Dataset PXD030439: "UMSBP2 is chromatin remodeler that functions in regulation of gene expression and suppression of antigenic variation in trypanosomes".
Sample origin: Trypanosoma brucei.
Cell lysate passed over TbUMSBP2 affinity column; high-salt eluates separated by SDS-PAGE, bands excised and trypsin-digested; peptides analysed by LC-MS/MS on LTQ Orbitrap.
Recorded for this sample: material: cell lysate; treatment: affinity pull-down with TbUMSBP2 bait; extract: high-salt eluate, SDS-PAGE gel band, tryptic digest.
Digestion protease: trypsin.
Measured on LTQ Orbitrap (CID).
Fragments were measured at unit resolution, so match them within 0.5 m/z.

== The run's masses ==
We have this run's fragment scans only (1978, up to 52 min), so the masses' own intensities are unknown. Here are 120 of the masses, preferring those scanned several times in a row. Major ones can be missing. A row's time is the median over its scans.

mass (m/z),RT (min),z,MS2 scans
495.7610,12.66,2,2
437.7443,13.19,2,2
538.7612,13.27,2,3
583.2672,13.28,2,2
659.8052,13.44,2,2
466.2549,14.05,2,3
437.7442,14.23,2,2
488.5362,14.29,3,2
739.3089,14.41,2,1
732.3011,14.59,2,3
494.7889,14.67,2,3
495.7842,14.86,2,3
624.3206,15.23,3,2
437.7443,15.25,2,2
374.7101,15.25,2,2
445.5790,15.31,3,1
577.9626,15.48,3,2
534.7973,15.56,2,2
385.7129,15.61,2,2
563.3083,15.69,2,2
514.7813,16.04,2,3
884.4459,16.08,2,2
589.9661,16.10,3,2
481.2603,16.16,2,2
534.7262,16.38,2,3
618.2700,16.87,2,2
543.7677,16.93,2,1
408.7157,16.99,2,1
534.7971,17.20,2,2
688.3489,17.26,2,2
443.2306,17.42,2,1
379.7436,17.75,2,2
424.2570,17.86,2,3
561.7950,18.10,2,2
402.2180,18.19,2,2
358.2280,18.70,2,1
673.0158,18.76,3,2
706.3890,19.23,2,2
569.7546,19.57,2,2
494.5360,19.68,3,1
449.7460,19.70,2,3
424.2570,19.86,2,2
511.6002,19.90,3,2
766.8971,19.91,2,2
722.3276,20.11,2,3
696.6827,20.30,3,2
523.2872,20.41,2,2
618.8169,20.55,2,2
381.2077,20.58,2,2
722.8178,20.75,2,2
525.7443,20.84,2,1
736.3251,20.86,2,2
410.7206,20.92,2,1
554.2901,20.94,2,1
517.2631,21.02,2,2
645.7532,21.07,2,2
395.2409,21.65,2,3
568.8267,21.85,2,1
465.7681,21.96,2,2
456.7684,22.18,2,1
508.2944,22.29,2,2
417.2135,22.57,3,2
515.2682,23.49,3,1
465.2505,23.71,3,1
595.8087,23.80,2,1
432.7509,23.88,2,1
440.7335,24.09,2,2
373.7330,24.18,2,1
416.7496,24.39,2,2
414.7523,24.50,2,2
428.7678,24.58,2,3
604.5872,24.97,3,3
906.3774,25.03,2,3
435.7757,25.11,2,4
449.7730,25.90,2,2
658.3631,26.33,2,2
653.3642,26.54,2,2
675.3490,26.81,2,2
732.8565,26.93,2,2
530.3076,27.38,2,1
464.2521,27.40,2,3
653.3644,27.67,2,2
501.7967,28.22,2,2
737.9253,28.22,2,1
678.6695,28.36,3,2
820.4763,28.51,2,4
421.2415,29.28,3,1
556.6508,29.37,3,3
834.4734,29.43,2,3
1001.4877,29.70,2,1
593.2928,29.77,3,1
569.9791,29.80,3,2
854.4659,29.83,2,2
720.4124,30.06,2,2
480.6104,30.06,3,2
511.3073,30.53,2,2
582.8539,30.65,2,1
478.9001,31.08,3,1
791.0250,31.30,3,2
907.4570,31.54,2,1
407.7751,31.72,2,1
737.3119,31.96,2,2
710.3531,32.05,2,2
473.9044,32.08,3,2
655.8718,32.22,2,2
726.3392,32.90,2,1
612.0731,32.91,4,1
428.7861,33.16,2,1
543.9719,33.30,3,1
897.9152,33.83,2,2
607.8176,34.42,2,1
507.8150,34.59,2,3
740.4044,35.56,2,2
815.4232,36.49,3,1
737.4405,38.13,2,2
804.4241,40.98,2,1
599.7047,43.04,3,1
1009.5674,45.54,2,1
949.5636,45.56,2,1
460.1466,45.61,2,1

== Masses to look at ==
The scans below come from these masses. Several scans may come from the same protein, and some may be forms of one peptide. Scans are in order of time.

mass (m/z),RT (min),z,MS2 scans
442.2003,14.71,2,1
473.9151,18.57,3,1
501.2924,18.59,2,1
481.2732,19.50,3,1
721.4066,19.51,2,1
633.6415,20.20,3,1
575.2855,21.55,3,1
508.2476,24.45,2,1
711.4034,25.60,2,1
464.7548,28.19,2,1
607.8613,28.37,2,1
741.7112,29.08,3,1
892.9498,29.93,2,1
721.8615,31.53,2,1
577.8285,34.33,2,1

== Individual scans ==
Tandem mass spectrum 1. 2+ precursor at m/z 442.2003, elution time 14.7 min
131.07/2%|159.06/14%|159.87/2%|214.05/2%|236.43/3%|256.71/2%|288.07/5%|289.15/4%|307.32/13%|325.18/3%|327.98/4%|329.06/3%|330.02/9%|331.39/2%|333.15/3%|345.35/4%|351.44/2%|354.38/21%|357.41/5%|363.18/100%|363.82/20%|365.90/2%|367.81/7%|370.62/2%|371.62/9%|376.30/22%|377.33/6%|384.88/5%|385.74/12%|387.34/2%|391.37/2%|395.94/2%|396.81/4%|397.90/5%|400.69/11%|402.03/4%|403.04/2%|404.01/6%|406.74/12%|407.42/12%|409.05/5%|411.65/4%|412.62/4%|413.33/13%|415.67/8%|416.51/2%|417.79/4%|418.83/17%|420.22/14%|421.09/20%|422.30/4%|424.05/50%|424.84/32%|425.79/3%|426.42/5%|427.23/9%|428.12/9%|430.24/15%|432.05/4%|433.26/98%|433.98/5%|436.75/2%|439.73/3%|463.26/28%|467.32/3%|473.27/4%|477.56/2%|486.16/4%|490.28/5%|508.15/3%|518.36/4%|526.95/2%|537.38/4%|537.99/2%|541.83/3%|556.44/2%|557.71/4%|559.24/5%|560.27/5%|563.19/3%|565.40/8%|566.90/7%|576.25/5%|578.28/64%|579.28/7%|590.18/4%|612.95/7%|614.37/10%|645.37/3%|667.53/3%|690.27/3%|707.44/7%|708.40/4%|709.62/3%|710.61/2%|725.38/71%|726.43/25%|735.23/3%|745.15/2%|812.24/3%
Identified fragments: 131.07 -> a2; 159.06 -> b2; 288.07 -> b3-H2O; 354.38 -> y6-H2O²⁺; 363.18 -> y6²⁺; 376.30 -> y3; 377.33 -> y3 iso1; 406.74 -> y7²⁺; 421.09 -> b4; 433.26 -> prec-H2O²⁺; 463.26 -> y4; 490.28 -> b5-H2O; 508.15 -> b5; 578.28 -> y5; 579.28 -> y5 iso1; 725.38 -> y6; 726.43 -> y6 iso1
Sequences that fit:
1. ASFDSSNR (firm, 99%)
Protein: Uncharacterized protein (Tb07.22O10.840, Q57XL0)

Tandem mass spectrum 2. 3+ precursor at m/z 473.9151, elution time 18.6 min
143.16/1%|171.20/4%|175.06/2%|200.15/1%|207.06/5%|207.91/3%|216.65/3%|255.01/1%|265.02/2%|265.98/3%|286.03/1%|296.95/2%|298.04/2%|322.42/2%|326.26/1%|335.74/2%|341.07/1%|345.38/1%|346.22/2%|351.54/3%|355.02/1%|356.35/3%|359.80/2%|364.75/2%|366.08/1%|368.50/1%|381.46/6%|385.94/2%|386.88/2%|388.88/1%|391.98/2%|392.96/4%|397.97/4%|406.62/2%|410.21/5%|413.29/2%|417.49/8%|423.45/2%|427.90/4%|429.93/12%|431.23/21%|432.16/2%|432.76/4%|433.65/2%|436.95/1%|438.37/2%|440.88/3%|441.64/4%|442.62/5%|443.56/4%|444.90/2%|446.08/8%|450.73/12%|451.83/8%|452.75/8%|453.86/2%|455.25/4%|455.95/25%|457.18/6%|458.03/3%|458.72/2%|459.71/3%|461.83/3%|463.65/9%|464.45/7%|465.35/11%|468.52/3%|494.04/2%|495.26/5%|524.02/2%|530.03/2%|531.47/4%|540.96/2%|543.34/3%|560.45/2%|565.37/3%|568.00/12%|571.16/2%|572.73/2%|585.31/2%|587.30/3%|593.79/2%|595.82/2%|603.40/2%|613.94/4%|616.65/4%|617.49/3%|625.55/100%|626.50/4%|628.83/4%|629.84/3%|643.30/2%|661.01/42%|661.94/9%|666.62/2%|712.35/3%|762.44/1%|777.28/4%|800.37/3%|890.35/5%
Identified fragments: 417.49 -> y10³⁺; 429.93 -> y7²⁺; 431.23 -> y3; 432.16 -> y3 iso1; 446.08 -> b8²⁺; 568.00 -> y9²⁺; 625.55 -> y10²⁺; 661.01 -> y11²⁺; 777.28 -> b7; 890.35 -> b8
Sequences that fit:
1. VADM(+15.99)ESKLVQQR (firm, 98%)
Protein: Uncharacterized protein (Tb07.22O10.840, Q57XL0)

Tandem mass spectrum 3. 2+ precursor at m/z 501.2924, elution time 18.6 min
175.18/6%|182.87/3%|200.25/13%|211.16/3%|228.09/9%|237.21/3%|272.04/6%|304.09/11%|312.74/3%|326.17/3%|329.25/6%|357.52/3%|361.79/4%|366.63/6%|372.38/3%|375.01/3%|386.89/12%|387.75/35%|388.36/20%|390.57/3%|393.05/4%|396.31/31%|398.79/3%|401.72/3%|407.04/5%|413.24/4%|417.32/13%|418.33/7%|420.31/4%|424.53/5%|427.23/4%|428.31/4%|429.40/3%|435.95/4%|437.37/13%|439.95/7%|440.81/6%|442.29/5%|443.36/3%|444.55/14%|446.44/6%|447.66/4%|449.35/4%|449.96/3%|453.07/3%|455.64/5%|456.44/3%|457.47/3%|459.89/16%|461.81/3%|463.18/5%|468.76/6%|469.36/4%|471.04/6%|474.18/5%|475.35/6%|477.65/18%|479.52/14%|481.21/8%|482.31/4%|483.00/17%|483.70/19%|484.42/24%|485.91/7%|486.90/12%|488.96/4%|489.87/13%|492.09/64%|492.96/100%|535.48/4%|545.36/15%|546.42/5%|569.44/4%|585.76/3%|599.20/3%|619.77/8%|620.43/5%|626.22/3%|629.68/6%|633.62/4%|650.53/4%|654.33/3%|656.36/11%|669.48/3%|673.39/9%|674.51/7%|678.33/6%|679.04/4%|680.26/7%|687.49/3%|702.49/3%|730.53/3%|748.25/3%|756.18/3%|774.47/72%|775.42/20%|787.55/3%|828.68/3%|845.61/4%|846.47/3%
Identified fragments: 175.18 -> y1; 200.25 -> a2; 211.16 -> b2-NH3; 228.09 -> b2; 304.09 -> y2; 329.25 -> b3; 387.75 -> y6²⁺; 417.32 -> y3; 444.55 -> y7²⁺; 492.09 -> prec-H2O²⁺; 545.36 -> y4; 546.42 -> y4 iso1; 656.36 -> y5-NH3; 673.39 -> y5; 774.47 -> y6; 775.42 -> y6 iso1
Sequences that fit:
1. NITQKLER (good, 95%)
Protein: Probable eukaryotic initiation factor 4A (Tb09.211.3510, Q38DF6)

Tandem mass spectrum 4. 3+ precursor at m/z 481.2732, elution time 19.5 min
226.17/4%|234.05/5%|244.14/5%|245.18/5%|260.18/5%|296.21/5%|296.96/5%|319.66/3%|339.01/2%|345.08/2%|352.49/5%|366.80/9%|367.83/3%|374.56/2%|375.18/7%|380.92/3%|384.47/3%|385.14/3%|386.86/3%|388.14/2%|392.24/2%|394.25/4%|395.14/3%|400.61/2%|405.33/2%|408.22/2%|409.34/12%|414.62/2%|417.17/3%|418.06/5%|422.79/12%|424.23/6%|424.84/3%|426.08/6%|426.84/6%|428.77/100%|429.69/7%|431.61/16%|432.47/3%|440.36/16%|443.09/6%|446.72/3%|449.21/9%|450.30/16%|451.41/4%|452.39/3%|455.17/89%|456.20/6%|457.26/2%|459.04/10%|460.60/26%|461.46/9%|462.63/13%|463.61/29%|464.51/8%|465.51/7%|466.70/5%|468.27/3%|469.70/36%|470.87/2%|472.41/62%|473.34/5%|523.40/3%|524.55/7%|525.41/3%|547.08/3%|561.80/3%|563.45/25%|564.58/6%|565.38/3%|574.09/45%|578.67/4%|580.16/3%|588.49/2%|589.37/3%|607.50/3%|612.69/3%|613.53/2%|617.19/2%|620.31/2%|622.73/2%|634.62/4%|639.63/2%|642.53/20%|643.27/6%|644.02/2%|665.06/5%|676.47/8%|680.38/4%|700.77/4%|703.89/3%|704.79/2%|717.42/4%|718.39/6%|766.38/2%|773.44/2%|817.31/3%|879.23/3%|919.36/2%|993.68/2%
Identified fragments: 296.21 -> b3; 428.77 -> y11³⁺; 431.61 -> b8-H2O²⁺ or b8-NH3²⁺; 440.36 -> b8²⁺; 450.30 -> y4; 451.41 -> y4 iso1; 460.60 -> y8²⁺; 462.63 -> y12³⁺; 523.40 -> b5; 563.45 -> y5; 564.58 -> y5 iso1; 574.09 -> y10²⁺; 642.53 -> y11²⁺; 676.47 -> y6; 766.38 -> b7
Sequences that fit:
1. GTHVKDQLLTTTK (firm, 99%)
Protein: Uncharacterized protein (Tb07.22O10.840, Q57XL0)

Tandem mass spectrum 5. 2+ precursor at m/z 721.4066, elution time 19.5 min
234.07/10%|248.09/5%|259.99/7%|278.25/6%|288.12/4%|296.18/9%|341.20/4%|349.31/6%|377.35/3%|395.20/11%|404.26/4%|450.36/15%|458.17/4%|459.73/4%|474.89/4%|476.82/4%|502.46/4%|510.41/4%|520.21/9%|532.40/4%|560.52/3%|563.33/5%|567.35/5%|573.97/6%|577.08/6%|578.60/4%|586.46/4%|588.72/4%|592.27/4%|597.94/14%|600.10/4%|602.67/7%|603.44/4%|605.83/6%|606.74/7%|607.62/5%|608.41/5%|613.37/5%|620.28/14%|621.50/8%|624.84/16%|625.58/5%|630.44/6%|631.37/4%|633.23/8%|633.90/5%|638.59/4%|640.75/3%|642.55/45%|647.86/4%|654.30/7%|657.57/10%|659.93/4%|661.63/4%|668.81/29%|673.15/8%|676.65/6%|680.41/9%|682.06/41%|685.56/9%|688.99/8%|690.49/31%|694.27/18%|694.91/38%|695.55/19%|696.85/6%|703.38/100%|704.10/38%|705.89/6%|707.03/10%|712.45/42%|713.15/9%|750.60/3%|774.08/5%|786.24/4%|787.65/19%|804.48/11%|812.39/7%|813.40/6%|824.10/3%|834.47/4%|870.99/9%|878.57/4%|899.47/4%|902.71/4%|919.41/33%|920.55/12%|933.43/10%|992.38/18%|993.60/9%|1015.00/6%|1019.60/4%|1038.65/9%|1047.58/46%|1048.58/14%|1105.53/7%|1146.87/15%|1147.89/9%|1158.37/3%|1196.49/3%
Same neutral mass as scan 4, at another charge and at about the same time. Shared peaks include that scan's b3, y4, y5 and y11²⁺.
Identified fragments: 248.09 -> y2; 278.25 -> b3-H2O; 296.18 -> b3; 349.31 -> y3; 395.20 -> b4; 450.36 -> y4; 563.33 -> y5; 597.94 -> b11²⁺; 620.28 -> b6-H2O; 642.55 -> y11²⁺; 712.45 -> prec-H2O²⁺; 804.48 -> y7; 919.41 -> y8; 920.55 -> y8 iso1; 992.38 -> b9; 1047.58 -> y9; 1048.58 -> y9 iso1; 1146.87 -> y10; 1147.89 -> y10 iso1
Sequences that fit:
1. GTHVKDQLLTTTK (firm, 99%)
Protein: Uncharacterized protein (Tb07.22O10.840, Q57XL0)

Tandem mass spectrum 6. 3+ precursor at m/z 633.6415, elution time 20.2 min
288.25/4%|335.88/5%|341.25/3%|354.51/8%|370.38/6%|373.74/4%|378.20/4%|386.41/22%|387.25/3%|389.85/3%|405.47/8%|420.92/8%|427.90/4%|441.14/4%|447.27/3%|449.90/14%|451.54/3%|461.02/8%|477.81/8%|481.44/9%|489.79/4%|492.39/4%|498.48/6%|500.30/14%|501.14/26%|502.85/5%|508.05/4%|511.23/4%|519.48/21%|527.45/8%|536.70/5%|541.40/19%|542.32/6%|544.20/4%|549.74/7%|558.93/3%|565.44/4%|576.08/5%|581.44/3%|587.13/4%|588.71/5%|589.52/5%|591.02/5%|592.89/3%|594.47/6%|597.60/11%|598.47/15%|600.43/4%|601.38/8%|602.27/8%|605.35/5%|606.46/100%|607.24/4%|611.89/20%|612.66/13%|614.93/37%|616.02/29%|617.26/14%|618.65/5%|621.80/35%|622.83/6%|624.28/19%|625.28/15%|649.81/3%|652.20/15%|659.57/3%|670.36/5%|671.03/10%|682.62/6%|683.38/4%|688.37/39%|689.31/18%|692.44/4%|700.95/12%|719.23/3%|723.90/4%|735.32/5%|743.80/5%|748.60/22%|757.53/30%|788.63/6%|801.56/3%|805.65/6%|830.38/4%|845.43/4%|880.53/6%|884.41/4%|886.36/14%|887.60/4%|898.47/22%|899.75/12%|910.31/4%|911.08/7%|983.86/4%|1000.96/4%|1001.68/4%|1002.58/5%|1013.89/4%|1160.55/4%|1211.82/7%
Identified fragments: 341.25 -> a3; 386.41 -> y3; 387.25 -> y3 iso1; 449.90 -> y8²⁺; 500.30 -> y4; 501.14 -> b9²⁺; 541.40 -> b5; 542.32 -> b5 iso1; 597.60 -> b11-H2O²⁺; 601.38 -> y5; 606.46 -> b11²⁺; 671.03 -> y12-H2O²⁺; 688.37 -> y6; 689.31 -> y6 iso1; 748.60 -> b14-H2O²⁺; 757.53 -> b14²⁺; 801.56 -> y7; 886.36 -> b8; 898.47 -> y8; 1160.55 -> y10
Sequences that fit:
1. RPDTAPTM(+15.99)DPISTNPNR (firm, 99%)
Protein: Probable eukaryotic initiation factor 4A (Tb09.211.3510, Q38DF6)

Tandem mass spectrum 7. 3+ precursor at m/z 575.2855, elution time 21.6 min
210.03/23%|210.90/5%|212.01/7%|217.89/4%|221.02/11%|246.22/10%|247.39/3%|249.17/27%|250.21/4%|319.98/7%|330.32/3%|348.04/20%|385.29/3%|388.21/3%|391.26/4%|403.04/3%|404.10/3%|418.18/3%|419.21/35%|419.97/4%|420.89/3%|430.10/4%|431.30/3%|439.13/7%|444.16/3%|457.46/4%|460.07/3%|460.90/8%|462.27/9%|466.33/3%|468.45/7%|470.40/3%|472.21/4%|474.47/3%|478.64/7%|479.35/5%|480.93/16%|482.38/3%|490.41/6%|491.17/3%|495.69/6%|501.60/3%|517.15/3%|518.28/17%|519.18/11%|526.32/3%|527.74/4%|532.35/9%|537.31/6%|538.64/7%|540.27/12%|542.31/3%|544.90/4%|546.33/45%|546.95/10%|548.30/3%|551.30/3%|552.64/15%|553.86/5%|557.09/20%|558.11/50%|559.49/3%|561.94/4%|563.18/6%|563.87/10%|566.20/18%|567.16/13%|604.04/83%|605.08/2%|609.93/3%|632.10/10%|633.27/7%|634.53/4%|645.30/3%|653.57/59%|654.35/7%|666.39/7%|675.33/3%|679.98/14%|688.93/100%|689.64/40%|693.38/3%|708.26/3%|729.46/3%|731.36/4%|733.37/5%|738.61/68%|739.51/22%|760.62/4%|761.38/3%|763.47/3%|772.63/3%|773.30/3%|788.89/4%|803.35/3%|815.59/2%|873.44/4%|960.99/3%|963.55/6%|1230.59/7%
Identified fragments: 210.03 -> b4²⁺; 221.02 -> a2; 246.22 -> y2; 249.17 -> b2; 348.04 -> b3; 419.21 -> b4; 462.27 -> y4; 518.28 -> b5; 546.33 -> y10²⁺; 566.20 -> b11-H2O²⁺; 604.04 -> y11²⁺; 632.10 -> b12²⁺; 653.57 -> y12²⁺; 679.98 -> y13-H2O²⁺; 688.93 -> y13²⁺; 738.61 -> y14²⁺; 963.55 -> b9
Sequences that fit:
1. (-17.03)-QHVAVDSSRGELSEAR (firm, 98%)
Protein: Uncharacterized protein (Tb07.22O10.840, Q57XL0)

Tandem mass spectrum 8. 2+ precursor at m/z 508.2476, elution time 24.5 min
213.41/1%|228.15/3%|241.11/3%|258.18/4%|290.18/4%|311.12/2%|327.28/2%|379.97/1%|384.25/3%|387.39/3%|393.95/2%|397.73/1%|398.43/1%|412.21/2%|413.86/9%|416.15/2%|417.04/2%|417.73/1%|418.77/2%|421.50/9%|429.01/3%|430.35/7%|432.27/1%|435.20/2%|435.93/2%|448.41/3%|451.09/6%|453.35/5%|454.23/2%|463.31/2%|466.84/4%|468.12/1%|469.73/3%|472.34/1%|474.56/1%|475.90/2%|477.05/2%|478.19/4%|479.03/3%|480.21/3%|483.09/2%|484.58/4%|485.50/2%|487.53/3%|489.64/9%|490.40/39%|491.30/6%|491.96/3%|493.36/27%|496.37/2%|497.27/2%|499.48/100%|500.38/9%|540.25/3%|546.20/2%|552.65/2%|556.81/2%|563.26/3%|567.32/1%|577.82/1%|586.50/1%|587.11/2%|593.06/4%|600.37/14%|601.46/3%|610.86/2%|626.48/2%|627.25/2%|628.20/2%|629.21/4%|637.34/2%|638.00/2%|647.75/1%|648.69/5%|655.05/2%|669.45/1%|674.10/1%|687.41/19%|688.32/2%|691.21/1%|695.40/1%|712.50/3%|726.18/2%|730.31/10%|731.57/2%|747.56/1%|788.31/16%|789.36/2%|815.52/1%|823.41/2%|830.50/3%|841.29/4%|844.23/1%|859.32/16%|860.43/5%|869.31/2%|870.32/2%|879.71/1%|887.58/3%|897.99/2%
Identified fragments: 228.15 -> b3; 290.18 -> y2; 311.12 -> b4-H2O; 416.15 -> b5; 421.50 -> y7-H2O²⁺; 435.20 -> y3-H2O; 453.35 -> y3; 499.48 -> prec-H2O²⁺; 563.26 -> b6; 600.37 -> y4; 601.46 -> y4 iso1; 687.41 -> y5; 688.32 -> y5 iso1; 788.31 -> y6; 789.36 -> y6 iso1; 859.32 -> y7; 860.43 -> y7 iso1
Sequences that fit:
1. GVATSFYDR (firm, 99%)
Protein: Probable eukaryotic initiation factor 4A (Tb09.211.3510, Q38DF6)

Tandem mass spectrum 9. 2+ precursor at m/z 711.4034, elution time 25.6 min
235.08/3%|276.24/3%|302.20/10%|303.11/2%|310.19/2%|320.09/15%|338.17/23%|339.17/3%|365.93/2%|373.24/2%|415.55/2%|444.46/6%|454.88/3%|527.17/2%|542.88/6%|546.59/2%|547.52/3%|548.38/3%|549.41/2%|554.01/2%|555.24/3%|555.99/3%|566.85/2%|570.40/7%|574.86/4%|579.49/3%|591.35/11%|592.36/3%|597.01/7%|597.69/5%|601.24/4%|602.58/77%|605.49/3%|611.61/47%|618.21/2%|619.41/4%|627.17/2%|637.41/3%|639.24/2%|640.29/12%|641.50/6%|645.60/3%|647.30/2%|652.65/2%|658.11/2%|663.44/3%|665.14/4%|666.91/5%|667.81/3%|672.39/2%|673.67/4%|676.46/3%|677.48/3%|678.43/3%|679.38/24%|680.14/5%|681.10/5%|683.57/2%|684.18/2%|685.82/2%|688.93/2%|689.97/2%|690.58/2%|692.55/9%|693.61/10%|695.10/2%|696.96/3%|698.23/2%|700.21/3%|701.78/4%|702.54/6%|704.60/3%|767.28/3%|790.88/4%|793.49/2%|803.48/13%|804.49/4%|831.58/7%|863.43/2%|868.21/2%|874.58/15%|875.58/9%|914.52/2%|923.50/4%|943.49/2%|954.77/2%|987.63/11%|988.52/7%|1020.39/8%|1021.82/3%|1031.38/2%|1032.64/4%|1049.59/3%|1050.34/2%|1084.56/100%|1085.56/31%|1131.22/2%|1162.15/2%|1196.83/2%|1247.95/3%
Identified fragments: 276.24 -> y2; 320.09 -> b3-H2O; 338.17 -> b3; 373.24 -> y3; 444.46 -> y4; 548.38 -> b5; 591.35 -> y5; 592.36 -> y5 iso1; 602.58 -> y11-H2O²⁺; 611.61 -> y11²⁺; 619.41 -> b6; 803.48 -> y7; 804.49 -> y7 iso1; 831.58 -> b8; 874.58 -> y8; 875.58 -> y8 iso1; 987.63 -> y9; 988.52 -> y9 iso1; 1049.59 -> b10; 1084.56 -> y10; 1085.56 -> y10 iso1
Sequences that fit:
1. ISHPIAVIM(+15.99)APTR (firm, 99%)
Protein: Probable eukaryotic initiation factor 4A (Tb09.211.3510, Q38DF6)

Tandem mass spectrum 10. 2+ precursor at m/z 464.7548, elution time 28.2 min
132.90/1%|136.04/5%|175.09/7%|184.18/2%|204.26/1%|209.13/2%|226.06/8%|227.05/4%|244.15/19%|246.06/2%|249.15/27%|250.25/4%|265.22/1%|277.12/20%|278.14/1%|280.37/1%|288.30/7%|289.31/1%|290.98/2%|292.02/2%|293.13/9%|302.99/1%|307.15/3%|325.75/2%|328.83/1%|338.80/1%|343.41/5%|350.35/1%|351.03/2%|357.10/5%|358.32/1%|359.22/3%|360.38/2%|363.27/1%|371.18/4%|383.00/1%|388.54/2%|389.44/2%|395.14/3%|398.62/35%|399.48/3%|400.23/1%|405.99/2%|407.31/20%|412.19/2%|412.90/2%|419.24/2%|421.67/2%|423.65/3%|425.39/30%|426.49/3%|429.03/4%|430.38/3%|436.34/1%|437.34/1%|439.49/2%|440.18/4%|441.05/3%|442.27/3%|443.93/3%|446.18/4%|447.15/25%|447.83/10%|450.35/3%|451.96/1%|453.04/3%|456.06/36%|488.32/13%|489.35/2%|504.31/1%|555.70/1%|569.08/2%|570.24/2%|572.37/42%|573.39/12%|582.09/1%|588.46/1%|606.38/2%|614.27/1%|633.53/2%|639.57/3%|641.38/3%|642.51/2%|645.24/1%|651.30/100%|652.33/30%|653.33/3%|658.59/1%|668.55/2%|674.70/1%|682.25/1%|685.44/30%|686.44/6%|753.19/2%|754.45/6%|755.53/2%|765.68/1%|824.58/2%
Identified fragments: 175.09 -> y1; 226.06 -> b2-H2O; 244.15 -> b2; 288.30 -> y2; 407.31 -> y3-H2O or y6²⁺; 425.39 -> y3; 426.49 -> y3 iso1; 456.06 -> prec-H2O²⁺; 572.37 -> y4; 573.39 -> y4 iso1; 641.38 -> b5; 685.44 -> y5; 686.44 -> y5 iso1; 754.45 -> b6; 755.53 -> b6 iso1
Sequences that fit:
1. DQLFHLR (firm, 99%)
Protein: Uncharacterized protein (Tb07.22O10.840, Q57XL0)

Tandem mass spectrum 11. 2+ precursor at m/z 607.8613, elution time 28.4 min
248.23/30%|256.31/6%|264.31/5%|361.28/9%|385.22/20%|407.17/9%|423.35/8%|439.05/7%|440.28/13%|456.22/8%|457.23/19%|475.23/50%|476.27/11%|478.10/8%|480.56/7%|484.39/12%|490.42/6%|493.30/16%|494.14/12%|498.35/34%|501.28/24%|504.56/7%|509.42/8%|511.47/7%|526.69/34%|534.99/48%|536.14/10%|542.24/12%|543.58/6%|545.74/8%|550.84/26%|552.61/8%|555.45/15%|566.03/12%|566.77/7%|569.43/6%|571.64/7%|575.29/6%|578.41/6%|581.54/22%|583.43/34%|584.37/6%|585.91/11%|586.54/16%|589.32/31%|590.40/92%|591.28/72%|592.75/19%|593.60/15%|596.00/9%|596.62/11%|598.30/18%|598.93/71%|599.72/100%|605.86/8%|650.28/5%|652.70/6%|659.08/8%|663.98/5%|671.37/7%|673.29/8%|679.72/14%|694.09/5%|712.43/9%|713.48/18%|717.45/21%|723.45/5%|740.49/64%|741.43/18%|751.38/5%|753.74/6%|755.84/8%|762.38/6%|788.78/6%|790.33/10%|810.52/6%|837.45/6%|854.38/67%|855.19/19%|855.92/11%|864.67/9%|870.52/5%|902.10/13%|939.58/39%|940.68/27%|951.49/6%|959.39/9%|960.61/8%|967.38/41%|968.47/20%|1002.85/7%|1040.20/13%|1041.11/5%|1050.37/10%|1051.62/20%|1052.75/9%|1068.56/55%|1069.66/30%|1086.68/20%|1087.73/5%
Identified fragments: 248.23 -> y2; 256.31 -> b2; 361.28 -> y3; 385.22 -> b3; 457.23 -> y4-H2O; 475.23 -> y4; 476.27 -> y4 iso1; 498.35 -> b4; 534.99 -> b9²⁺; 598.93 -> prec-H2O²⁺; 599.72 -> prec-NH3²⁺; 717.45 -> y6; 723.45 -> b6-NH3; 740.49 -> b6; 741.43 -> b6 iso1; 837.45 -> b7-NH3; 854.38 -> b7; 855.19 -> b7 iso1; 959.39 -> y8; 967.38 -> b8; 968.47 -> b8 iso1; 1051.62 -> b9-NH3; 1052.75 -> b9-NH3 iso1; 1068.56 -> b9; 1069.66 -> b9 iso1
Sequences that fit:
1. RVELIENLTK (good, 90%)
Protein: Uncharacterized protein (Tb09.211.4170, Q38D92)

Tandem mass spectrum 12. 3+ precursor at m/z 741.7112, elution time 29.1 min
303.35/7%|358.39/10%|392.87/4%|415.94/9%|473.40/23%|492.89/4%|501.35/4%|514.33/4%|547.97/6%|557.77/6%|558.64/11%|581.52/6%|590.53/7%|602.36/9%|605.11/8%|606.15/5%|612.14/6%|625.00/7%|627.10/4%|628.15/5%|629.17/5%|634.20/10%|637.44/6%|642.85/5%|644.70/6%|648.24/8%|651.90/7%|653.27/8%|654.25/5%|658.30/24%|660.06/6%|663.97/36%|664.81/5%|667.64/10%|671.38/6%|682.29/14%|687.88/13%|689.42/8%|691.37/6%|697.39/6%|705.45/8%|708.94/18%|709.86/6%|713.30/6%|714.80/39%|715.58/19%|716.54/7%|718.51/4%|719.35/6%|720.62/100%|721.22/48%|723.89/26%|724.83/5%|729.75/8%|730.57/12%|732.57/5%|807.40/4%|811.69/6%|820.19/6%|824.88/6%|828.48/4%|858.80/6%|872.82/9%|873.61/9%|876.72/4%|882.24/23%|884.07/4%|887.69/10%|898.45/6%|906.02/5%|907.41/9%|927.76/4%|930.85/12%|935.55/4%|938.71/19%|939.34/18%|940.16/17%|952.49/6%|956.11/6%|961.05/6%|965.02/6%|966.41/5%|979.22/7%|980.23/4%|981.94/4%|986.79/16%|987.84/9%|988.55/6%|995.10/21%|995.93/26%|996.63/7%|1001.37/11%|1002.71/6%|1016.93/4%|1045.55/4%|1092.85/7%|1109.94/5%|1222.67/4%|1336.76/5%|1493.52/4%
Identified fragments: 303.35 -> y2; 358.39 -> y6²⁺; 415.94 -> y7²⁺; 473.40 -> y4; 602.36 -> y5; 663.97 -> y17³⁺; 705.45 -> b6; 811.69 -> b14²⁺; 887.69 -> y8; 938.71 -> y16²⁺; 961.05 -> b17²⁺; 995.10 -> y17²⁺; 1222.67 -> b10; 1336.76 -> b11
Sequences that fit:
1. YALNNEM(+15.99)KELNGDIEGLKR (firm, 98%)
Protein: Uncharacterized protein (Tb07.22O10.840, Q57XL0)

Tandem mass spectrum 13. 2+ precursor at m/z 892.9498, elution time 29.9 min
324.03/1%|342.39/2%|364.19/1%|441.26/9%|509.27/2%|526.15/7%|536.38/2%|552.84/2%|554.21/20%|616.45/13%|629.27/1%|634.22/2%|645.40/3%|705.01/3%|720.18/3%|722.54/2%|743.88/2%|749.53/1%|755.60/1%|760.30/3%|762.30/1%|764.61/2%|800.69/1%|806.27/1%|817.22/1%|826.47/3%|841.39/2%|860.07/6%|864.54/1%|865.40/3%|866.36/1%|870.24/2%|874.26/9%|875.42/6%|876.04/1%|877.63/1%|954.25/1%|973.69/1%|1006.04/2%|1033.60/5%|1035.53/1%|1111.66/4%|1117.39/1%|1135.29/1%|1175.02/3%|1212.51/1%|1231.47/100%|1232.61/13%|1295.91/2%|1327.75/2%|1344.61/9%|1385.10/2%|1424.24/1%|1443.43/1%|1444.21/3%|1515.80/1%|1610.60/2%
Identified fragments: 342.39 -> b3; 441.26 -> b4; 526.15 -> a5; 554.21 -> b5; 616.45 -> y10²⁺; 722.54 -> y12²⁺; 1231.47 -> y10; 1232.61 -> y10 iso1; 1344.61 -> y11
Sequences that fit:
1. LVEVIPQC(+57.02)NEIEGER (firm, 99%)
Protein: Uncharacterized protein (Tb07.22O10.840, Q57XL0)

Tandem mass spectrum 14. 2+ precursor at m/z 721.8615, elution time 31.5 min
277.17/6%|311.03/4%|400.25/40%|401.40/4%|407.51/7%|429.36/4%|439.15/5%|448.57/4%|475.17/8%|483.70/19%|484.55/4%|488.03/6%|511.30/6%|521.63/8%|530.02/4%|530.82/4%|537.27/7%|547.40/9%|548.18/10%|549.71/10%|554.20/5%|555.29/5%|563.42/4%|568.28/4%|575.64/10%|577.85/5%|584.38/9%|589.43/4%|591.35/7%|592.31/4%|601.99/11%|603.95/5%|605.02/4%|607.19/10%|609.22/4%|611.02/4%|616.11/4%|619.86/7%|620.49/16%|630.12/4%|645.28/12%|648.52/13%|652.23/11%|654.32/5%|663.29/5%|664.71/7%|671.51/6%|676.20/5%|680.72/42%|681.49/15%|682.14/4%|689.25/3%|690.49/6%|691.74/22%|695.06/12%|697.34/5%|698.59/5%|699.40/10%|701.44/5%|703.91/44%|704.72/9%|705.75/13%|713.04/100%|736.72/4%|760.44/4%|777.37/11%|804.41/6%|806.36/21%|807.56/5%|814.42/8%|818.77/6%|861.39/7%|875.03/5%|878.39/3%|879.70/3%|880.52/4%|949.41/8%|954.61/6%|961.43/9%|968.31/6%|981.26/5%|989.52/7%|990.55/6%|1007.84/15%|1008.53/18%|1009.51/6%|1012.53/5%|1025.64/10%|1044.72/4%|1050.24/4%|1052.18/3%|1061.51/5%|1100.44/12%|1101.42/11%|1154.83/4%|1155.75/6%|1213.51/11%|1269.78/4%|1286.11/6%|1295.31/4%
Identified fragments: 400.25 -> y3; 401.40 -> y3 iso1; 547.40 -> y4; 607.19 -> y10²⁺; 609.22 -> a5; 713.04 -> prec-H2O²⁺; 777.37 -> b7-H2O; 806.36 -> y7; 878.39 -> b8-H2O; 1100.44 -> y9; 1213.51 -> y10
Sequences that fit:
1. QTLM(+15.99)FSATFPQR (firm, 98%)
Protein: Probable eukaryotic initiation factor 4A (Tb09.211.3510, Q38DF6)

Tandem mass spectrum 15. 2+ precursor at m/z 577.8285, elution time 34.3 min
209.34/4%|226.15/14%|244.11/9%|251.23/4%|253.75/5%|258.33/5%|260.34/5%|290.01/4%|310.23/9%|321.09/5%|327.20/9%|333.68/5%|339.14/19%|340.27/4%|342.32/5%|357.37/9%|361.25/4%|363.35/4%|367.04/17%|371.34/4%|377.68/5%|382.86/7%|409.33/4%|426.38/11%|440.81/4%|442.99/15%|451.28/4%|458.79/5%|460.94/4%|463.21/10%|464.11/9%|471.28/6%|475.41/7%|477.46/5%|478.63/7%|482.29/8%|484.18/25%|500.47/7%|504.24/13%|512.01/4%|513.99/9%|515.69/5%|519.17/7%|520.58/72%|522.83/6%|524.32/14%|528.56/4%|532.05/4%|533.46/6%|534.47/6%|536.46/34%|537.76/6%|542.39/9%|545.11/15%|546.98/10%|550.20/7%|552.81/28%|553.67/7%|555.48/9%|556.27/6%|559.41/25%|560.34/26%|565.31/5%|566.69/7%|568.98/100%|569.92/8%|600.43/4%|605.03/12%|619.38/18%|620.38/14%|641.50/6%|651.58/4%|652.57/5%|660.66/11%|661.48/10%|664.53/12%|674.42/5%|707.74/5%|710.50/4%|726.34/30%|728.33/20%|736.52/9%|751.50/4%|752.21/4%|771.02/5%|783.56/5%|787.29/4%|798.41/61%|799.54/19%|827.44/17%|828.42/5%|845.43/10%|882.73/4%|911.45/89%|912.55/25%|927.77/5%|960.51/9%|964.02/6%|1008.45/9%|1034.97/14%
Identified fragments: 226.15 -> b2-H2O; 244.11 -> b2; 310.23 -> y2; 339.14 -> b3-H2O; 504.24 -> b4; 520.58 -> y8²⁺; 536.46 -> y4; 568.98 -> prec-H2O²⁺; 619.38 -> b5; 798.41 -> y6; 799.54 -> y6 iso1; 827.44 -> b7-H2O; 845.43 -> b7; 911.45 -> y7; 912.55 -> y7 iso1; 1008.45 -> b8
Sequences that fit:
1. DKLFDIIYK (firm, 99%)
Protein: Probable eukaryotic initiation factor 4A (Tb09.211.3510, Q38DF6)

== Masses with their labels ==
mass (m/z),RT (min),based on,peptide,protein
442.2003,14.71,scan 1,ASFDSSNR,Tb07.22O10.840
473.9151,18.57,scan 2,VADM(+15.99)ESKLVQQR,Tb07.22O10.840
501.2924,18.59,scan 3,NITQKLER,Probable eukaryotic initiation factor 4A (Q38DF6)
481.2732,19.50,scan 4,GTHVKDQLLTTTK,Tb07.22O10.840
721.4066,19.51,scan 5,GTHVKDQLLTTTK,Tb07.22O10.840
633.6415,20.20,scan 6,RPDTAPTM(+15.99)DPISTNPNR,Probable eukaryotic initiation factor 4A (Q38DF6)
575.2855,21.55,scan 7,(-17.03)-QHVAVDSSRGELSEAR,Tb07.22O10.840
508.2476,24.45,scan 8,GVATSFYDR,Probable eukaryotic initiation factor 4A (Q38DF6)
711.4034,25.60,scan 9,ISHPIAVIM(+15.99)APTR,Probable eukaryotic initiation factor 4A (Q38DF6)
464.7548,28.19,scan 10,DQLFHLR,Tb07.22O10.840
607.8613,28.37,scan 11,RVELIENLTK,Uncharacterized protein (Q38D92)
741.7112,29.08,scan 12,YALNNEM(+15.99)KELNGDIEGLKR,Tb07.22O10.840
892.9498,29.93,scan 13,LVEVIPQC(+57.02)NEIEGER,Tb07.22O10.840
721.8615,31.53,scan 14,QTLM(+15.99)FSATFPQR,Probable eukaryotic initiation factor 4A (Q38DF6)
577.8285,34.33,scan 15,DKLFDIIYK,Probable eukaryotic initiation factor 4A (Q38DF6)

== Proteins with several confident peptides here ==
- Scans 1, 2, 4, 5, 7, 10, 12 and 13: 7 peptides of Uncharacterized protein (Tb07.22O10.840, Q57XL0). These scans cover residues 95-109, 269-276, 327-333, 335-347, 356-386 and 405-420 of its 453 residues.
- Scans 3, 6, 8, 9, 14 and 15: 6 peptides of Probable eukaryotic initiation factor 4A (Tb09.211.3510, Q38DF6). These scans cover residues 222-238, 363-375, 473-484, 511-518, 526-534 and 636-644 of its 735 residues.